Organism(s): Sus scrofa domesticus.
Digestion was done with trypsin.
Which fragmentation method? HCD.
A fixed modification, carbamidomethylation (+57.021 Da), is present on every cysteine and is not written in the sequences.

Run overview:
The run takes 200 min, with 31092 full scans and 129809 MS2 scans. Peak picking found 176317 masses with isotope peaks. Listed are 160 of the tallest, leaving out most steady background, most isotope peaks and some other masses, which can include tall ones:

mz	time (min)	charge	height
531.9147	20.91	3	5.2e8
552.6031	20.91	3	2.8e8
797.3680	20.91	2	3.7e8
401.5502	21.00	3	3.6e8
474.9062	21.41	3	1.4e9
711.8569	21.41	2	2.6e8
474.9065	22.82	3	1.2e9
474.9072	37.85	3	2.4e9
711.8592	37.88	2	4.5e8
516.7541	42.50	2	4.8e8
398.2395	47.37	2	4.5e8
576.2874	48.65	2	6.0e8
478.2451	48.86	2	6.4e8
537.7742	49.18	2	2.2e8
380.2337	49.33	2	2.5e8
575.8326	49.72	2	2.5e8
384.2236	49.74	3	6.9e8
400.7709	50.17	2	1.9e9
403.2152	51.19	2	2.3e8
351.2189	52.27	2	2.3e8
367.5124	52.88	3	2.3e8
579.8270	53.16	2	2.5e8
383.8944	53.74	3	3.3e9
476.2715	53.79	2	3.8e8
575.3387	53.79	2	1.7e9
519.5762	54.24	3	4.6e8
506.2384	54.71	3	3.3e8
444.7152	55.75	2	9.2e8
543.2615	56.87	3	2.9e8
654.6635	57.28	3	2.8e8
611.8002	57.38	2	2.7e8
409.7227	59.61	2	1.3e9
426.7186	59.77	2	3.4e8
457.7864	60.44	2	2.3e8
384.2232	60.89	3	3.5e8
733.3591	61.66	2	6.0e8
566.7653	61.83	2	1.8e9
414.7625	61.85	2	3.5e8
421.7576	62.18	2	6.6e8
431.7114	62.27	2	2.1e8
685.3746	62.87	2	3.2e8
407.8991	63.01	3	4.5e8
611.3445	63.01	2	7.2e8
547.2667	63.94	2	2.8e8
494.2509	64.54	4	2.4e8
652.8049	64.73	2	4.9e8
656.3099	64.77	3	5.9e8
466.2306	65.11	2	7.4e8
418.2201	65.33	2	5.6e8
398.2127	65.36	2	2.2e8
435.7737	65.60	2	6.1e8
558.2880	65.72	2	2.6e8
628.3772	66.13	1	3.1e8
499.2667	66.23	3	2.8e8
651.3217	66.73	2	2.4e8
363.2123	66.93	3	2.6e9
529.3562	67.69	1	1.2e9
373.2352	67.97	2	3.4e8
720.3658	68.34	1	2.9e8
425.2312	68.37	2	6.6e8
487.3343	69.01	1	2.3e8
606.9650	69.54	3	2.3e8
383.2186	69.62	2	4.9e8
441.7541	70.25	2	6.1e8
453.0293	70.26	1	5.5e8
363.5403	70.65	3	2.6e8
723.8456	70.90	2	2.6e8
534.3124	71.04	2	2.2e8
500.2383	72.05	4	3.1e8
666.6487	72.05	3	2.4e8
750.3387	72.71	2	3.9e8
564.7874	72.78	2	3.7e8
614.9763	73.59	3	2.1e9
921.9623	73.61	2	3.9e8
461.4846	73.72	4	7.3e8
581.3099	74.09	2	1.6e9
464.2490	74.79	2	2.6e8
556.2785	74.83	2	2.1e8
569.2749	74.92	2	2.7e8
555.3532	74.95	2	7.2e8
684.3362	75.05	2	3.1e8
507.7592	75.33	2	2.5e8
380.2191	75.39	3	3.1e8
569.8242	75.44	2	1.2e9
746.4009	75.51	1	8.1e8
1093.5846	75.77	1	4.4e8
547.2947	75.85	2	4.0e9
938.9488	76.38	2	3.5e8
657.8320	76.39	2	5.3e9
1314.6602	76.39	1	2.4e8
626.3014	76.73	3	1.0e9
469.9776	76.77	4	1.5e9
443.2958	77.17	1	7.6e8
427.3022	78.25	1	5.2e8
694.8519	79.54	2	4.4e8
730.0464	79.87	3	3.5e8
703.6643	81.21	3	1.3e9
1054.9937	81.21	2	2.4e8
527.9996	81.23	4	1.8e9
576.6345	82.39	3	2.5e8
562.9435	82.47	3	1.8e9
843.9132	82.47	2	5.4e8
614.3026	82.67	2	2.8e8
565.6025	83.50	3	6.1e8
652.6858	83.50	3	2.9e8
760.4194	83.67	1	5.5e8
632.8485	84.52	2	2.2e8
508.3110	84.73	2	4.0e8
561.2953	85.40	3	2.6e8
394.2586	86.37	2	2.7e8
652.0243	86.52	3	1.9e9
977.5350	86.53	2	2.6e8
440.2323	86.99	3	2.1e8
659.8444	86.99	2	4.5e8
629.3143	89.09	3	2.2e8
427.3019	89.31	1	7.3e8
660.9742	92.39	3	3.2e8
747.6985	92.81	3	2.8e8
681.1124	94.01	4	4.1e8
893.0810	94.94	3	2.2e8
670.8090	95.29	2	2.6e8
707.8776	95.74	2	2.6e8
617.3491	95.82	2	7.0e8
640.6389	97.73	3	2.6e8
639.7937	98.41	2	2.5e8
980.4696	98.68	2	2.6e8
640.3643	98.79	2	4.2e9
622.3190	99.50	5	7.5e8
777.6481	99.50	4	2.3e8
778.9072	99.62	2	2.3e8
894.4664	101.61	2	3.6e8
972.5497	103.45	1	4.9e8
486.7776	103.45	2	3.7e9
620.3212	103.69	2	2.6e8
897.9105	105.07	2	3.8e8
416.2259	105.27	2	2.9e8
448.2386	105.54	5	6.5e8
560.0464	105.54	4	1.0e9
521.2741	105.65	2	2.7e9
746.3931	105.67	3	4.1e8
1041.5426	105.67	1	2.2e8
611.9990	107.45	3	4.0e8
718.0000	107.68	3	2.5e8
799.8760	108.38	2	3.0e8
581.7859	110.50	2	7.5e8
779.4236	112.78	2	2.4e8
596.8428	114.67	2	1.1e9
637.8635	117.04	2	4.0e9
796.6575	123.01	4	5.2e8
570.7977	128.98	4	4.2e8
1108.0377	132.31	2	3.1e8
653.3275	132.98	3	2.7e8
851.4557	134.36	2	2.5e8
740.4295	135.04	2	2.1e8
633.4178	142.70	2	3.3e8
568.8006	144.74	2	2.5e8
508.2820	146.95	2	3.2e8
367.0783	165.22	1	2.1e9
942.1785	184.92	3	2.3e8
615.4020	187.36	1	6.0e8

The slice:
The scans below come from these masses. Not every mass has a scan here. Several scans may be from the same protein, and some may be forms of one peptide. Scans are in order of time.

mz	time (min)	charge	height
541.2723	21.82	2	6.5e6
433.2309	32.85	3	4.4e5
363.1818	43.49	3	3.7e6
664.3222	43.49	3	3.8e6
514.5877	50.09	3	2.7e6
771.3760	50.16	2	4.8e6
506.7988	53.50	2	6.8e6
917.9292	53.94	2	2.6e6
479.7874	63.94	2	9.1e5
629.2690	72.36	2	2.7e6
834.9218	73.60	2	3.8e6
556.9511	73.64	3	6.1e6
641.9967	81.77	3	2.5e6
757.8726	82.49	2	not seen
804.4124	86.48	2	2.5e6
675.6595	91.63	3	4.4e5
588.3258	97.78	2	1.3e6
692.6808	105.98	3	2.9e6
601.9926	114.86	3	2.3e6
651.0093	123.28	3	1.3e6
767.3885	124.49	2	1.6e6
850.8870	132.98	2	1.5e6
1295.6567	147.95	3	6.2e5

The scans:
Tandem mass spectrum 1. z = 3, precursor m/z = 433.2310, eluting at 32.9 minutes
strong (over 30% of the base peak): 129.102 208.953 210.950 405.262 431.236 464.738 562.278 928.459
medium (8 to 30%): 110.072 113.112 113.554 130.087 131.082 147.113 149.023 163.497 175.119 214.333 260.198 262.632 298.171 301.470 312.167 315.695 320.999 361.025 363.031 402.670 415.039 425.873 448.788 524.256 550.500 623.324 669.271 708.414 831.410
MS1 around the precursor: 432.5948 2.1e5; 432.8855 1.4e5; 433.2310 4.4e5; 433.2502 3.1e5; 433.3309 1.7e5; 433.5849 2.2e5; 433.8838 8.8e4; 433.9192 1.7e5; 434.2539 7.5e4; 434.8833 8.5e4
Annotated peaks: 175.119 (y1 +R), 431.236 (y4 +GAQ), 562.278 (y5 +M), 524.256 (b4), 262.632 (b4++), 623.324 (b5 +V), 312.167 (b5++), 110.072 (imm(H))
Putative IDs:
1) HRTEVLMGAQR, 0.99
Source protein: Laminin subunit beta-2 (LAMB2, A0A8D0Q8X1)

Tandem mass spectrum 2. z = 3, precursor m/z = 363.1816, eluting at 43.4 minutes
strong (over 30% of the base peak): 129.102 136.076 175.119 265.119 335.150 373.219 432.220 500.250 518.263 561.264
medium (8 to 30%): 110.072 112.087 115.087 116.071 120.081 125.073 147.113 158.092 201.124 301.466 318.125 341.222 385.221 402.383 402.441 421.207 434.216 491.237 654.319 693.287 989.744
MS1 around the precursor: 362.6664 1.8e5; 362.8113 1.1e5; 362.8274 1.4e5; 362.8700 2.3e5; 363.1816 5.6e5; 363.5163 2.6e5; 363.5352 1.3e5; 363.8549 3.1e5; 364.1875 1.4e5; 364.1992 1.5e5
Annotated peaks: 175.119 (y1 +R), 335.150 (y2 +C), 434.216 (y3 +V), 491.237 (y4 +G), 385.221 (b3 +DLR), 500.250 (b4 +D), 654.319 (b6 +PG), 158.092 (y1-NH3), 318.125 (y2-NH3), 421.207 (y7-H2O++), 201.124 (a2), 112.087 (imm(R-NH3))
Putative IDs:
1) DLRDPGVCR, 0.99
Source protein: Laminin subunit beta-2 (LAMB2, A0A8D0Q8X1)

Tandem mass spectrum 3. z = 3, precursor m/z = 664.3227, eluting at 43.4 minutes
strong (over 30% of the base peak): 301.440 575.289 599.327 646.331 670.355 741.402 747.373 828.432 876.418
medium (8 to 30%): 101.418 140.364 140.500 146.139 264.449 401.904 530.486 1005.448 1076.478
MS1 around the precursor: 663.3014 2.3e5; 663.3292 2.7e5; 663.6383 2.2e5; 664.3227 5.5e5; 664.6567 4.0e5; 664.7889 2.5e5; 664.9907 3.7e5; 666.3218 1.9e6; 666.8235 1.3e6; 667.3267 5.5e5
Annotated peaks: 575.289 (y6), 646.331 (y7 +A), 747.373 (y8 +T), 876.418 (y9 +E), 1005.448 (y10 +E), 1076.478 (y11 +A), 599.327 (b6), 670.355 (b7 +A), 741.402 (b8 +A), 828.432 (b9 +S)
Putative IDs:
1) RAGNSLAASSAEETAGSAQGR, 0.99
Source protein: Laminin subunit beta-2 (LAMB2, A0A8D0Q8X1)

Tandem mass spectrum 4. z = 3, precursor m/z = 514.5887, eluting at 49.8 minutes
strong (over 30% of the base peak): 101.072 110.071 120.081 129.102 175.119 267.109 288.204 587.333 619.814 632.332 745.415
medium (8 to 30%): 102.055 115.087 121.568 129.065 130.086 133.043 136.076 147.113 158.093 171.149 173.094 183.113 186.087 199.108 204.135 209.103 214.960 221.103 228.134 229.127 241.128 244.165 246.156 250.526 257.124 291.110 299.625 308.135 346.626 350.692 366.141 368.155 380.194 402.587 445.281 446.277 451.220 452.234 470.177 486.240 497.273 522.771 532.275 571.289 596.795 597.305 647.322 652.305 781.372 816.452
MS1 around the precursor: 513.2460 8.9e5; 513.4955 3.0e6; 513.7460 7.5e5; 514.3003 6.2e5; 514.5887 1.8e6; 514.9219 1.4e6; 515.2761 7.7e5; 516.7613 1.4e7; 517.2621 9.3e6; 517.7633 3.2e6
Annotated peaks: 175.119 (y1 +R), 246.156 (y2 +A), 446.277 (y4 +LS), 632.332 (y6 +GE), 745.415 (y7 +L), 816.452 (y8 +A), 470.177 (b4), 299.625 (b5++ +Q), 158.093 (y1-NH3), 229.127 (y2-NH3), 221.103 (b2-CH4SO), 291.110 (b5-NH3++), 101.072 (imm(Q)), 102.055 (imm(E)), 110.071 (imm(H))
Putative IDs:
1) HM[+15.9949]ANQQALGELSAR, 0.85
Source protein: Laminin subunit beta-2 (LAMB2, A0A8D0Q8X1)

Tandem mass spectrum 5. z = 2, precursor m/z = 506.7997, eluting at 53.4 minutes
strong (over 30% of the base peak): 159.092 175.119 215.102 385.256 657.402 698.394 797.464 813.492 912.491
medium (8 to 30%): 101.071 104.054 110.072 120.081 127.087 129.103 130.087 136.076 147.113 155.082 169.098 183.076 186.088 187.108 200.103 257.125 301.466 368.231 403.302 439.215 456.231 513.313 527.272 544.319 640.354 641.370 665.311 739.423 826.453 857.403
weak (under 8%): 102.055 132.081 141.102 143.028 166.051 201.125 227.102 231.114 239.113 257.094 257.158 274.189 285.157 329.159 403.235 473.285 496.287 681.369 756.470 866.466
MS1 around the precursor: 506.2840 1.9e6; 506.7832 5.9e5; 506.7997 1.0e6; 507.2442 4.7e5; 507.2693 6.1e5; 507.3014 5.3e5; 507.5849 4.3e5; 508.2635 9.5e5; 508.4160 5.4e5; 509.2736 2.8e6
Annotated peaks: 175.119 (y1 +R), 274.189 (y2 +V), 473.285 (y4 +AQ), 544.319 (y5 +A), 657.402 (y6 +L), 756.470 (y7 +V), 813.492 (y8 +G), 200.103 (b2 +AQ), 257.125 (b3 +G), 739.423 (b8), 257.158 (y2-NH3), 183.076 (b2-NH3), 239.113 (b3-H2O), 285.157 (int. QGV), 101.071 (imm(Q))
Putative IDs:
1) AQGVLAAQVR, 0.99
Source protein: Laminin subunit beta-2 (LAMB2, A0A8D0Q8X1)

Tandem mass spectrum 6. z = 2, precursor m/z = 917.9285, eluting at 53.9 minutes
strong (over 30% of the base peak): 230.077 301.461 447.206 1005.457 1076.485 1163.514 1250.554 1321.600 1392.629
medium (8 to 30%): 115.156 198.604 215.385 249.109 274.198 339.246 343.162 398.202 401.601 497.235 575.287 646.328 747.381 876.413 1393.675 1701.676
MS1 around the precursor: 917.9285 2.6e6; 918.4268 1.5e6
Compared with scan 3, the neutral mass is about 156.10 Da lighter. The peaks in common include that scan's y6, y7, y8, y9, y10 and y11.
Annotated peaks: 575.287 (y6), 646.328 (y7 +A), 747.381 (y8 +T), 876.413 (y9 +E), 1005.457 (y10 +E), 1076.485 (y11 +A), 1163.514 (y12 +S), 1250.554 (y13 +S), 1321.600 (y14 +A), 1392.629 (y15 +A), 497.235 (b6-NH3)
Putative IDs:
1) AGNSLAASSAEETAGSAQGR, 0.99
Source protein: Laminin subunit beta-2 (LAMB2, A0A8D0Q8X1)

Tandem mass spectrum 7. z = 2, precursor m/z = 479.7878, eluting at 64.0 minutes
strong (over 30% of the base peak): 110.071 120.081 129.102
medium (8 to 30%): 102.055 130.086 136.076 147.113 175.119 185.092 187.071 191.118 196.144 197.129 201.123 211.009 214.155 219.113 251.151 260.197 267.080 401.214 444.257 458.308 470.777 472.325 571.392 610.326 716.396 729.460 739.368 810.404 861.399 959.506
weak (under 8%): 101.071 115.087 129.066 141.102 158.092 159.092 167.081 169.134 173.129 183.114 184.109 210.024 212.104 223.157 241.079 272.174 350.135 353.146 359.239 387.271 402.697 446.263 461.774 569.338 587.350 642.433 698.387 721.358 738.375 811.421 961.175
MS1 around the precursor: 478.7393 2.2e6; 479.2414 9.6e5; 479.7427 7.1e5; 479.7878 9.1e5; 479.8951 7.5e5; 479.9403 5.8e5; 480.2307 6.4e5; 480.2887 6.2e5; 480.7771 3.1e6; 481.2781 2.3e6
Annotated peaks: 175.119 (y1 +R), 359.239 (y3 +AL), 472.325 (y4 +I), 571.392 (y5 +V), 642.433 (y6 +A), 729.460 (y7 +S), 158.092 (y1-NH3), 212.104 (b2-H2O), 101.071 (a1), 470.777 (prec-H2O++)
Putative IDs:
1) QTSAVIALR, 0.99
Source protein: NADP-dependent oxidoreductase domain-containing protein (A0A8D1WAL7)

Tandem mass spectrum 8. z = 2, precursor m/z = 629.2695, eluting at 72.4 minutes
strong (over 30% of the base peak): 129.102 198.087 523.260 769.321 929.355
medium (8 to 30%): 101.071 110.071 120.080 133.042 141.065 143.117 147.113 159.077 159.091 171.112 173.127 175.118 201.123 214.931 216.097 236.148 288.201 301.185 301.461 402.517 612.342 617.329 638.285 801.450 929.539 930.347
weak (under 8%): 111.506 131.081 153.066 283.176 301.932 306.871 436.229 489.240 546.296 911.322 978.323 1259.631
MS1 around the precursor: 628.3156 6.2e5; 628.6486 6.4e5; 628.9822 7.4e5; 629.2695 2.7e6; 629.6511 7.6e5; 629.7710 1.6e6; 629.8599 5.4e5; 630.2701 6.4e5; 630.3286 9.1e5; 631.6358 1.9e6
Annotated peaks: 175.118 (y1 +R), 436.229 (y4 +GGF), 523.260 (y5 +S), 638.285 (y6 +D), 769.321 (y7 +M), 929.355 (y8 +C), 159.077 (b2 +AS), 216.097 (b3 +G), 141.065 (b2-H2O), 198.087 (b3-H2O), 131.081 (a2), 143.117 (int. GI-CO), 171.112 (int. GI), 120.080 (imm(F)), 133.042 (imm(C(cam)))
Putative IDs:
1) ASGICMDSGGFR, 0.99
Source protein: Secernin-2 (A0A480XKT7)

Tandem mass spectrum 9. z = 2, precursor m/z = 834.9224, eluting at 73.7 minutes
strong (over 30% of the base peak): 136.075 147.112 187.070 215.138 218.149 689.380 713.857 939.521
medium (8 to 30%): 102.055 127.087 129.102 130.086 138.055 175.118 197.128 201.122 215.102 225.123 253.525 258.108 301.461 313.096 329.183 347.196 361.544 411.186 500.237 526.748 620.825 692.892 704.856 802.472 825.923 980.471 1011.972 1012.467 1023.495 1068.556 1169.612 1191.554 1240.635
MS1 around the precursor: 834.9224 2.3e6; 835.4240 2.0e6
Annotated peaks: 147.112 (y1 +K), 218.149 (y2 +A), 347.196 (y3 +E), 689.380 (y6 +TQL), 802.472 (y7 +L), 939.521 (y8 +H), 1068.556 (y9 +E), 1169.612 (y10 +T), 1240.635 (y11 +A), 620.825 (y11++), 713.857 (y13++ +GE), 500.237 (b5), 980.471 (b9), 129.102 (y1-H2O), 130.086 (y1-NH3), 201.122 (y2-NH3), 329.183 (y3-H2O), 704.856 (y13-H2O++), 225.123 (b2-H2O), 411.186 (b4-H2O), 1191.554 (b11-H2O), 102.055 (a1), 215.138 (a2), 825.923 (prec-H2O++), 187.070 (int. GE), 258.108 (int. GEA)
Putative IDs:
1) EIGEATEHLTQLEAK, 0.99
Source protein: Laminin subunit beta-2 (LAMB2, A0A8D0Q8X1)

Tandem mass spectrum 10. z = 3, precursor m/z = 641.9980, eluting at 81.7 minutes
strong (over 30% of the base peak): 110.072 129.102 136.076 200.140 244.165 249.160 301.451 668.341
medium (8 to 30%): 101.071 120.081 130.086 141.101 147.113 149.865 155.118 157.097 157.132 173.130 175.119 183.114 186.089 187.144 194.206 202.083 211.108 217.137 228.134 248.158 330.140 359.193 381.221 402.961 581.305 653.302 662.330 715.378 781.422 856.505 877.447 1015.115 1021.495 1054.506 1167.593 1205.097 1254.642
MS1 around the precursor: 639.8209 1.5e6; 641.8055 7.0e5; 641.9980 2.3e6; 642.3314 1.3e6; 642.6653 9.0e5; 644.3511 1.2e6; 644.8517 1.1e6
Annotated peaks: 147.113 (y1 +K), 244.165 (y2 +P), 381.221 (y3 +H), 581.305 (y5 +AE), 668.341 (y6 +S), 781.422 (y7 +L), 1054.506 (y10 +GTD), 1167.593 (y11 +I), 1254.642 (y12 +S), 228.134 (b2 +NI), 129.102 (y1-H2O), 130.086 (y1-NH3), 211.108 (b2-NH3), 200.140 (a2), 202.083 (int. SN), 330.140 (int. SNQ), 359.193 (int. SIGT), 101.071 (imm(Q)), 110.072 (imm(H))
Putative IDs:
1) NISNQLSIGTDLSAEHPK, 0.99
Source protein: Secernin-2 (A0A480XKT7)

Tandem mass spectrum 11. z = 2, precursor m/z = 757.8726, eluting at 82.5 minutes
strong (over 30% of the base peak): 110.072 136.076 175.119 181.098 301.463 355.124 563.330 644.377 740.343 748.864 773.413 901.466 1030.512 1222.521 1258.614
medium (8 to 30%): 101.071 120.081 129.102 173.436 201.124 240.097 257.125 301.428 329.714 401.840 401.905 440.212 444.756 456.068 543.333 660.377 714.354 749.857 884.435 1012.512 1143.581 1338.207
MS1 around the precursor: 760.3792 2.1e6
Annotated peaks: 175.119 (y1 +R), 644.377 (y6), 773.413 (y7 +E), 901.466 (y8 +Q), 1030.512 (y9 +E), 1143.581 (y10 +L), 1258.614 (y11 +D), 257.125 (b2 +QQ), 884.435 (y8-NH3), 1012.512 (y9-H2O), 240.097 (b2-NH3), 355.124 (b3-NH3), 101.071 (a1), 748.864 (prec-H2O++)
Putative IDs:
1) QQDLEQEGLEAVR, 0.99
Source protein: Secernin-2 (A0A480XKT7)

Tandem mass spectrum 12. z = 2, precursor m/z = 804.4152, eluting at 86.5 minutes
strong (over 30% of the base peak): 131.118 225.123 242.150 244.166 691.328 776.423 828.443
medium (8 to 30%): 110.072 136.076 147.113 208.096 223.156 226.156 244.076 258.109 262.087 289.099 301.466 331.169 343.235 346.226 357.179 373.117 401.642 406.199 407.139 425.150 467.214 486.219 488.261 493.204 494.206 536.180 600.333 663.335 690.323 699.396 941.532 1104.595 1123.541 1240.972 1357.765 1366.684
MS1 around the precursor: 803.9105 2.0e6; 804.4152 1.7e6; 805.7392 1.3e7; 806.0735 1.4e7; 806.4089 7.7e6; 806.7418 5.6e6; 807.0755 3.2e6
Annotated peaks: 147.113 (y1 +K), 244.166 (y2 +P), 343.235 (y3 +V), 600.333 (y5 +EQ), 828.443 (y7 +EV), 941.532 (y8 +I), 1104.595 (y9 +Y), 242.150 (b2 +LQ), 226.156 (y2-H2O), 225.123 (b2-NH3), 357.179 (int. VEQ), 406.199 (int. YIE), 407.139 (int. CTY-H2O), 425.150 (int. CTY), 486.219 (int. EVEQ), 136.076 (imm(Y))
Putative IDs:
1) LQCTYIEVEQVPK via the M+1 peak, 0.99
Source protein: Secernin-2 (A0A480XKT7)

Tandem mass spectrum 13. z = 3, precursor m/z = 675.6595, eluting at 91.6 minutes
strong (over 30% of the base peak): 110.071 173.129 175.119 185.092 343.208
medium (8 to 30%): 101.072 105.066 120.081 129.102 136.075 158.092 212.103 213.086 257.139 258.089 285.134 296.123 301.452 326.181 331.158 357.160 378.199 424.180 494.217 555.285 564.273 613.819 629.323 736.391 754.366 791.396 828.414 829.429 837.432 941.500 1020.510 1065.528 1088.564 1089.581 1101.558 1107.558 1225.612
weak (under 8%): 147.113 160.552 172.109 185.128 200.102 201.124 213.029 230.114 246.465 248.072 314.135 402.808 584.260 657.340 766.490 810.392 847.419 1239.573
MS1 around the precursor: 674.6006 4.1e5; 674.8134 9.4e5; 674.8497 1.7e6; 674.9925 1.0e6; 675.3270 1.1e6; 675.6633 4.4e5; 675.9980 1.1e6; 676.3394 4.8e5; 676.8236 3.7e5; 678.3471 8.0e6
Annotated peaks: 175.119 (y1 +R), 343.208 (y3 +PA), 172.109 (y3++), 555.285 (y5 +PD), 828.414 (y8 +TAT), 941.500 (y9 +L), 1088.564 (y10 +F), 1225.612 (y11 +H), 791.396 (y14++ +PCV), 213.086 (b2 +DP), 314.135 (b3 +T), 158.092 (y1-NH3), 326.181 (y3-NH3), 296.123 (b3-H2O), 424.180 (b4-H2O), 185.092 (a2), 212.103 (int. TQ-H2O), 230.114 (int. TQ), 257.139 (int. HF-CO), 258.089 (int. PC), 285.134 (int. HF), 357.160 (int. PCV), 494.217 (int. PCVH), 754.366 (int. PCVHFL), 101.072 (imm(Q)), 110.071 (imm(H)), 120.081 (imm(F))
Putative IDs:
1) DPTQPCVHFLTATPDPAR via the M+2 peak, 0.98
Source protein: Secernin-2 (A0A480XKT7)

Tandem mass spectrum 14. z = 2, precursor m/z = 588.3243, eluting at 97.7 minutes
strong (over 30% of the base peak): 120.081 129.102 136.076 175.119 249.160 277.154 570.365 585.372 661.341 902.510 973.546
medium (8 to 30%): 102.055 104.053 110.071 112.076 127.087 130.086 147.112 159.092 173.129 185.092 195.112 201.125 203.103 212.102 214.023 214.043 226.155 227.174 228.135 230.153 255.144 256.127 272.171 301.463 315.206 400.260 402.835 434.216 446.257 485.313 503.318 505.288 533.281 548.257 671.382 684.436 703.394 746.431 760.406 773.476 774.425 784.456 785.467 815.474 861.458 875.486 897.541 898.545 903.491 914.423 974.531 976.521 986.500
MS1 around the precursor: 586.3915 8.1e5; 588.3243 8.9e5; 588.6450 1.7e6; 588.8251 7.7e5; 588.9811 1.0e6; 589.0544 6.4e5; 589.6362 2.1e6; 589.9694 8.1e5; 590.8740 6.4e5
Annotated peaks: 175.119 (y1 +R), 272.171 (y2 +P), 585.372 (y5 +SLL), 684.436 (y6 +V), 815.474 (y7 +M), 902.510 (y8 +S), 973.546 (y9 +A), 203.103 (b2 +TT), 255.144 (y2-NH3), 185.092 (b2-H2O), 256.127 (b3-H2O), 104.053 (imm(M))
Putative IDs:
1) TTASMVSLLPR, 0.99
Source protein: Secernin-2 (A0A480XKT7)
Apparently also in the isolation window: RYNVLGAETVLNQMR, charge 3, m/z 588.64; its peaks: 434.216 (b3), 533.281 (b4), 548.257 (y4), 661.341 (y5), 760.406 (y6), 774.425 (b7), 861.458 (y7)

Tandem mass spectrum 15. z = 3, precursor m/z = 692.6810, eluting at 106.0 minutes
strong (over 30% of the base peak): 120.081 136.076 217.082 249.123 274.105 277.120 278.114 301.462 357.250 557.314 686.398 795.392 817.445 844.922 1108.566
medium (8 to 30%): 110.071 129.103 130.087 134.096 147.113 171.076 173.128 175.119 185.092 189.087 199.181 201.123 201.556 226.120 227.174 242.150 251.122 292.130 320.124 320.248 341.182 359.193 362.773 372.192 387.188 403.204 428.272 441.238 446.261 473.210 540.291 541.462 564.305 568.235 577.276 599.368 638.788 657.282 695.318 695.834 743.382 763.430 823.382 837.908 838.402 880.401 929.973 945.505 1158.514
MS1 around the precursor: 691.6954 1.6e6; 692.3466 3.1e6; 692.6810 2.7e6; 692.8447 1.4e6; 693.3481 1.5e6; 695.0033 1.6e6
Annotated peaks: 175.119 (y1 +R), 428.272 (y3 +PR), 557.314 (y4 +E), 743.382 (y6 +AD), 372.192 (y6++), 638.788 (y11++), 795.392 (y14++ +SLL), 844.922 (y15++ +V), 929.973 (y17++ +GL), 217.082 (b2 +TD), 274.105 (b3 +G), 387.188 (b4 +L), 540.291 (y4-NH3), 1158.514 (y10-NH3), 189.087 (a2), 359.193 (a4)
Putative IDs:
1) TDGLVSLLTTSEDADEPRR via the M+1 peak, 0.99
Source protein: Galactokinase (GALK1, A0A5G2QDU1)

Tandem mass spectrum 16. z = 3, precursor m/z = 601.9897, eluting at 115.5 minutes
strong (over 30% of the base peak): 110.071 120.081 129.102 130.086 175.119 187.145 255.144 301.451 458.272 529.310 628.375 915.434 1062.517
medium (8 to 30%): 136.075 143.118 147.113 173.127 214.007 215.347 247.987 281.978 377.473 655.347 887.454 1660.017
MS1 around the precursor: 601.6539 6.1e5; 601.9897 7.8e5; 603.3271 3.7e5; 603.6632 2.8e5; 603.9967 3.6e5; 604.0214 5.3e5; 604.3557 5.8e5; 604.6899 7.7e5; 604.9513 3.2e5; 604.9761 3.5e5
Annotated peaks: 175.119 (y1 +R), 458.272 (y4 +SVP), 529.310 (y5 +A), 628.375 (y6 +V), 655.347 (b6), 915.434 (b8 +ME), 1062.517 (b9 +F), 255.144 (y2-NH3), 120.081 (imm(F))
Putative IDs:
1) LREGQAMEFLVASVPR via the M+1 peak, 0.90
Source protein: Laminin subunit beta-2 (LAMB2, A0A8D0Q8X1)

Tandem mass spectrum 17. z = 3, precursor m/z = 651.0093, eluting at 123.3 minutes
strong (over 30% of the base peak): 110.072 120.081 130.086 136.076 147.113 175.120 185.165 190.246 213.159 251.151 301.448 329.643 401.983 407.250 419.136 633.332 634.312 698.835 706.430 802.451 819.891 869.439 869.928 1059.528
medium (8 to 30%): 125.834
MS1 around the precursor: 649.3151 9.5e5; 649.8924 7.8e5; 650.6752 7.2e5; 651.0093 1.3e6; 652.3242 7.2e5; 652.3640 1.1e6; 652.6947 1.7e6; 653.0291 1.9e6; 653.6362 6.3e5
Annotated peaks: 175.120 (y1 +R), 802.451 (y7), 698.835 (y13++), 819.891 (y15++ +LE), 869.439 (y16++ +V), 213.159 (b2 +VL), 185.165 (a2), 120.081 (imm(F))
Putative IDs:
1) VLVLEMFSGGDAASLERR via the M+1 peak, 0.90
Source protein: Laminin subunit beta-2 (LAMB2, A0A8D0Q8X1)

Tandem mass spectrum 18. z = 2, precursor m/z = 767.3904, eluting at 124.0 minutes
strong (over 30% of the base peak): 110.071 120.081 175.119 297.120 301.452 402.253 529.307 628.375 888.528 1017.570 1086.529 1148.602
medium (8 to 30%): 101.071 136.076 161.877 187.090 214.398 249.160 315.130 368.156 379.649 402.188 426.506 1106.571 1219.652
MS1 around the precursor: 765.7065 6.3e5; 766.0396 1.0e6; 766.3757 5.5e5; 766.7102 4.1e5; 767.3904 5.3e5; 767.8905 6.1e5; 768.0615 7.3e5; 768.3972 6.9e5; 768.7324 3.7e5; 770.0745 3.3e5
Annotated peaks: 175.119 (y1 +R), 529.307 (y5), 628.375 (y6 +V), 888.528 (y8 +FL), 1017.570 (y9 +E), 1148.602 (y10 +M), 1219.652 (y11 +A), 315.130 (b3 +EGQ), 297.120 (b3-H2O), 368.156 (b4-H2O), 101.071 (imm(Q)), 120.081 (imm(F))
Putative IDs:
1) EGQAMEFLVASVPR, 0.99
Source protein: Laminin subunit beta-2 (LAMB2, A0A8D0Q8X1)

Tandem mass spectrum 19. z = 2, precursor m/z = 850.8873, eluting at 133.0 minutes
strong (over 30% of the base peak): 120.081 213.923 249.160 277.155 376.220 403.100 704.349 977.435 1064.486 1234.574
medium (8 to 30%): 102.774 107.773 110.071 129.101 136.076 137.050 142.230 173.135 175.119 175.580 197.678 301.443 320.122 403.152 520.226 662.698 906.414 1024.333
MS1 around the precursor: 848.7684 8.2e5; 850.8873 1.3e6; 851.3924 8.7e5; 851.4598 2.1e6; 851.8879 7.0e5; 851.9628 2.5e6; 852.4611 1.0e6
Annotated peaks: 175.119 (y1 +R), 520.226 (y4 +GCQ), 704.349 (y6 +AL), 906.414 (y8 +SD), 977.435 (y9 +A), 1064.486 (y10 +S), 1234.574 (y12 +GL), 320.122 (b3 +DGF), 120.081 (imm(F))
Putative IDs:
1) DGFFGLSASDALGCQR, 0.99
Source protein: Laminin subunit beta-2 (LAMB2, A0A8D0Q8X1)

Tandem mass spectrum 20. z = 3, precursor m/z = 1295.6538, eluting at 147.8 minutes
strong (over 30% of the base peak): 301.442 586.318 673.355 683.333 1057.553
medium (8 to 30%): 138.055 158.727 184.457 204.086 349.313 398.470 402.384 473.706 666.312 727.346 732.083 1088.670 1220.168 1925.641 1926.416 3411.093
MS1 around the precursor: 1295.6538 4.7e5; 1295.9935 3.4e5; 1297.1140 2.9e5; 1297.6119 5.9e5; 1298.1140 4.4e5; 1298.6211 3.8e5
Annotated peaks: 586.318 (y5), 673.355 (y6 +S), 1057.553 (y10), 683.333 (b6), 666.312 (b6-NH3), 727.346 (int. PVNTWE)
Putative IDs:
1) QSEPIQPVNTWEISSLPSTTVTSETLPSSLSPNVEK via the M+2 peak, 0.50
2) QSEPIQPVN[+0.9840]TWEISSLPSTTVTSETLPSSLSPNVEK via the M+1 peak, 0.05
Source protein: Disks large homolog 1 (DLG1, A0A0B8RT03), if the peptide is right

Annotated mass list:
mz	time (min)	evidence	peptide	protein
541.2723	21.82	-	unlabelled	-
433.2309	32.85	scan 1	HRTEVLMGAQR	LAMB2
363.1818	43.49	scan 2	DLRDPGVCR	LAMB2
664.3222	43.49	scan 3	RAGNSLAASSAEETAGSAQGR	LAMB2
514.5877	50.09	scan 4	HM[+15.9949]ANQQALGELSAR	LAMB2
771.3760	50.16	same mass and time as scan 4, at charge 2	HM[+15.9949]ANQQALGELSAR	LAMB2
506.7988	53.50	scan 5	AQGVLAAQVR	LAMB2
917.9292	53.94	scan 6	AGNSLAASSAEETAGSAQGR	LAMB2
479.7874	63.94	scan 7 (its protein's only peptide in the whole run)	QTSAVIALR	NADP-dependent oxidoreductase domain-containing protein (A0A8D1WAL7) (rests on one peptide)
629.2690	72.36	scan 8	ASGICMDSGGFR	Secernin-2 (A0A480XKT7)
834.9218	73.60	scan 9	EIGEATEHLTQLEAK	LAMB2
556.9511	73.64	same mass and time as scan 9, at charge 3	EIGEATEHLTQLEAK	LAMB2
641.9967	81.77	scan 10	NISNQLSIGTDLSAEHPK	Secernin-2 (A0A480XKT7)
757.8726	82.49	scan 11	QQDLEQEGLEAVR	Secernin-2 (A0A480XKT7)
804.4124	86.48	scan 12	LQCTYIEVEQVPK via the M+1 peak	Secernin-2 (A0A480XKT7)
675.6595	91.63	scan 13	DPTQPCVHFLTATPDPAR via the M+2 peak	Secernin-2 (A0A480XKT7)
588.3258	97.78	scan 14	TTASMVSLLPR	Secernin-2 (A0A480XKT7)
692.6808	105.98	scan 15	TDGLVSLLTTSEDADEPRR via the M+1 peak	GALK1
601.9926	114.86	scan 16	LREGQAMEFLVASVPR via the M+1 peak	LAMB2
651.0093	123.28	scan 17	VLVLEMFSGGDAASLERR via the M+1 peak	LAMB2
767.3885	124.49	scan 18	EGQAMEFLVASVPR	LAMB2
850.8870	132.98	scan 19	DGFFGLSASDALGCQR	LAMB2
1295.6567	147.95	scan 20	QSEPIQPVNTWEISSLPSTTVTSETLPSSLSPNVEK via the M+2 peak (uncertain)	DLG1, if the peptide is right

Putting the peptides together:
- Scans 1, 2, 3, 4, 5, 6, 9, 16, 17, 18 and 19: 11 peptides of Laminin subunit beta-2 (LAMB2, A0A8D0Q8X1). These scans cover residues 483-491, 537-552, 685-700, 807-824, 1356-1370, 1454-1464, 1471-1484, 1762-1782 and 1809-1818 of its 1886 residues.
- Scans 8, 10, 11, 12, 13 and 14: 6 peptides of Secernin-2 (A0A480XKT7). These scans cover residues 71-83, 204-221, 287-327 and 397-409 of its 439 residues.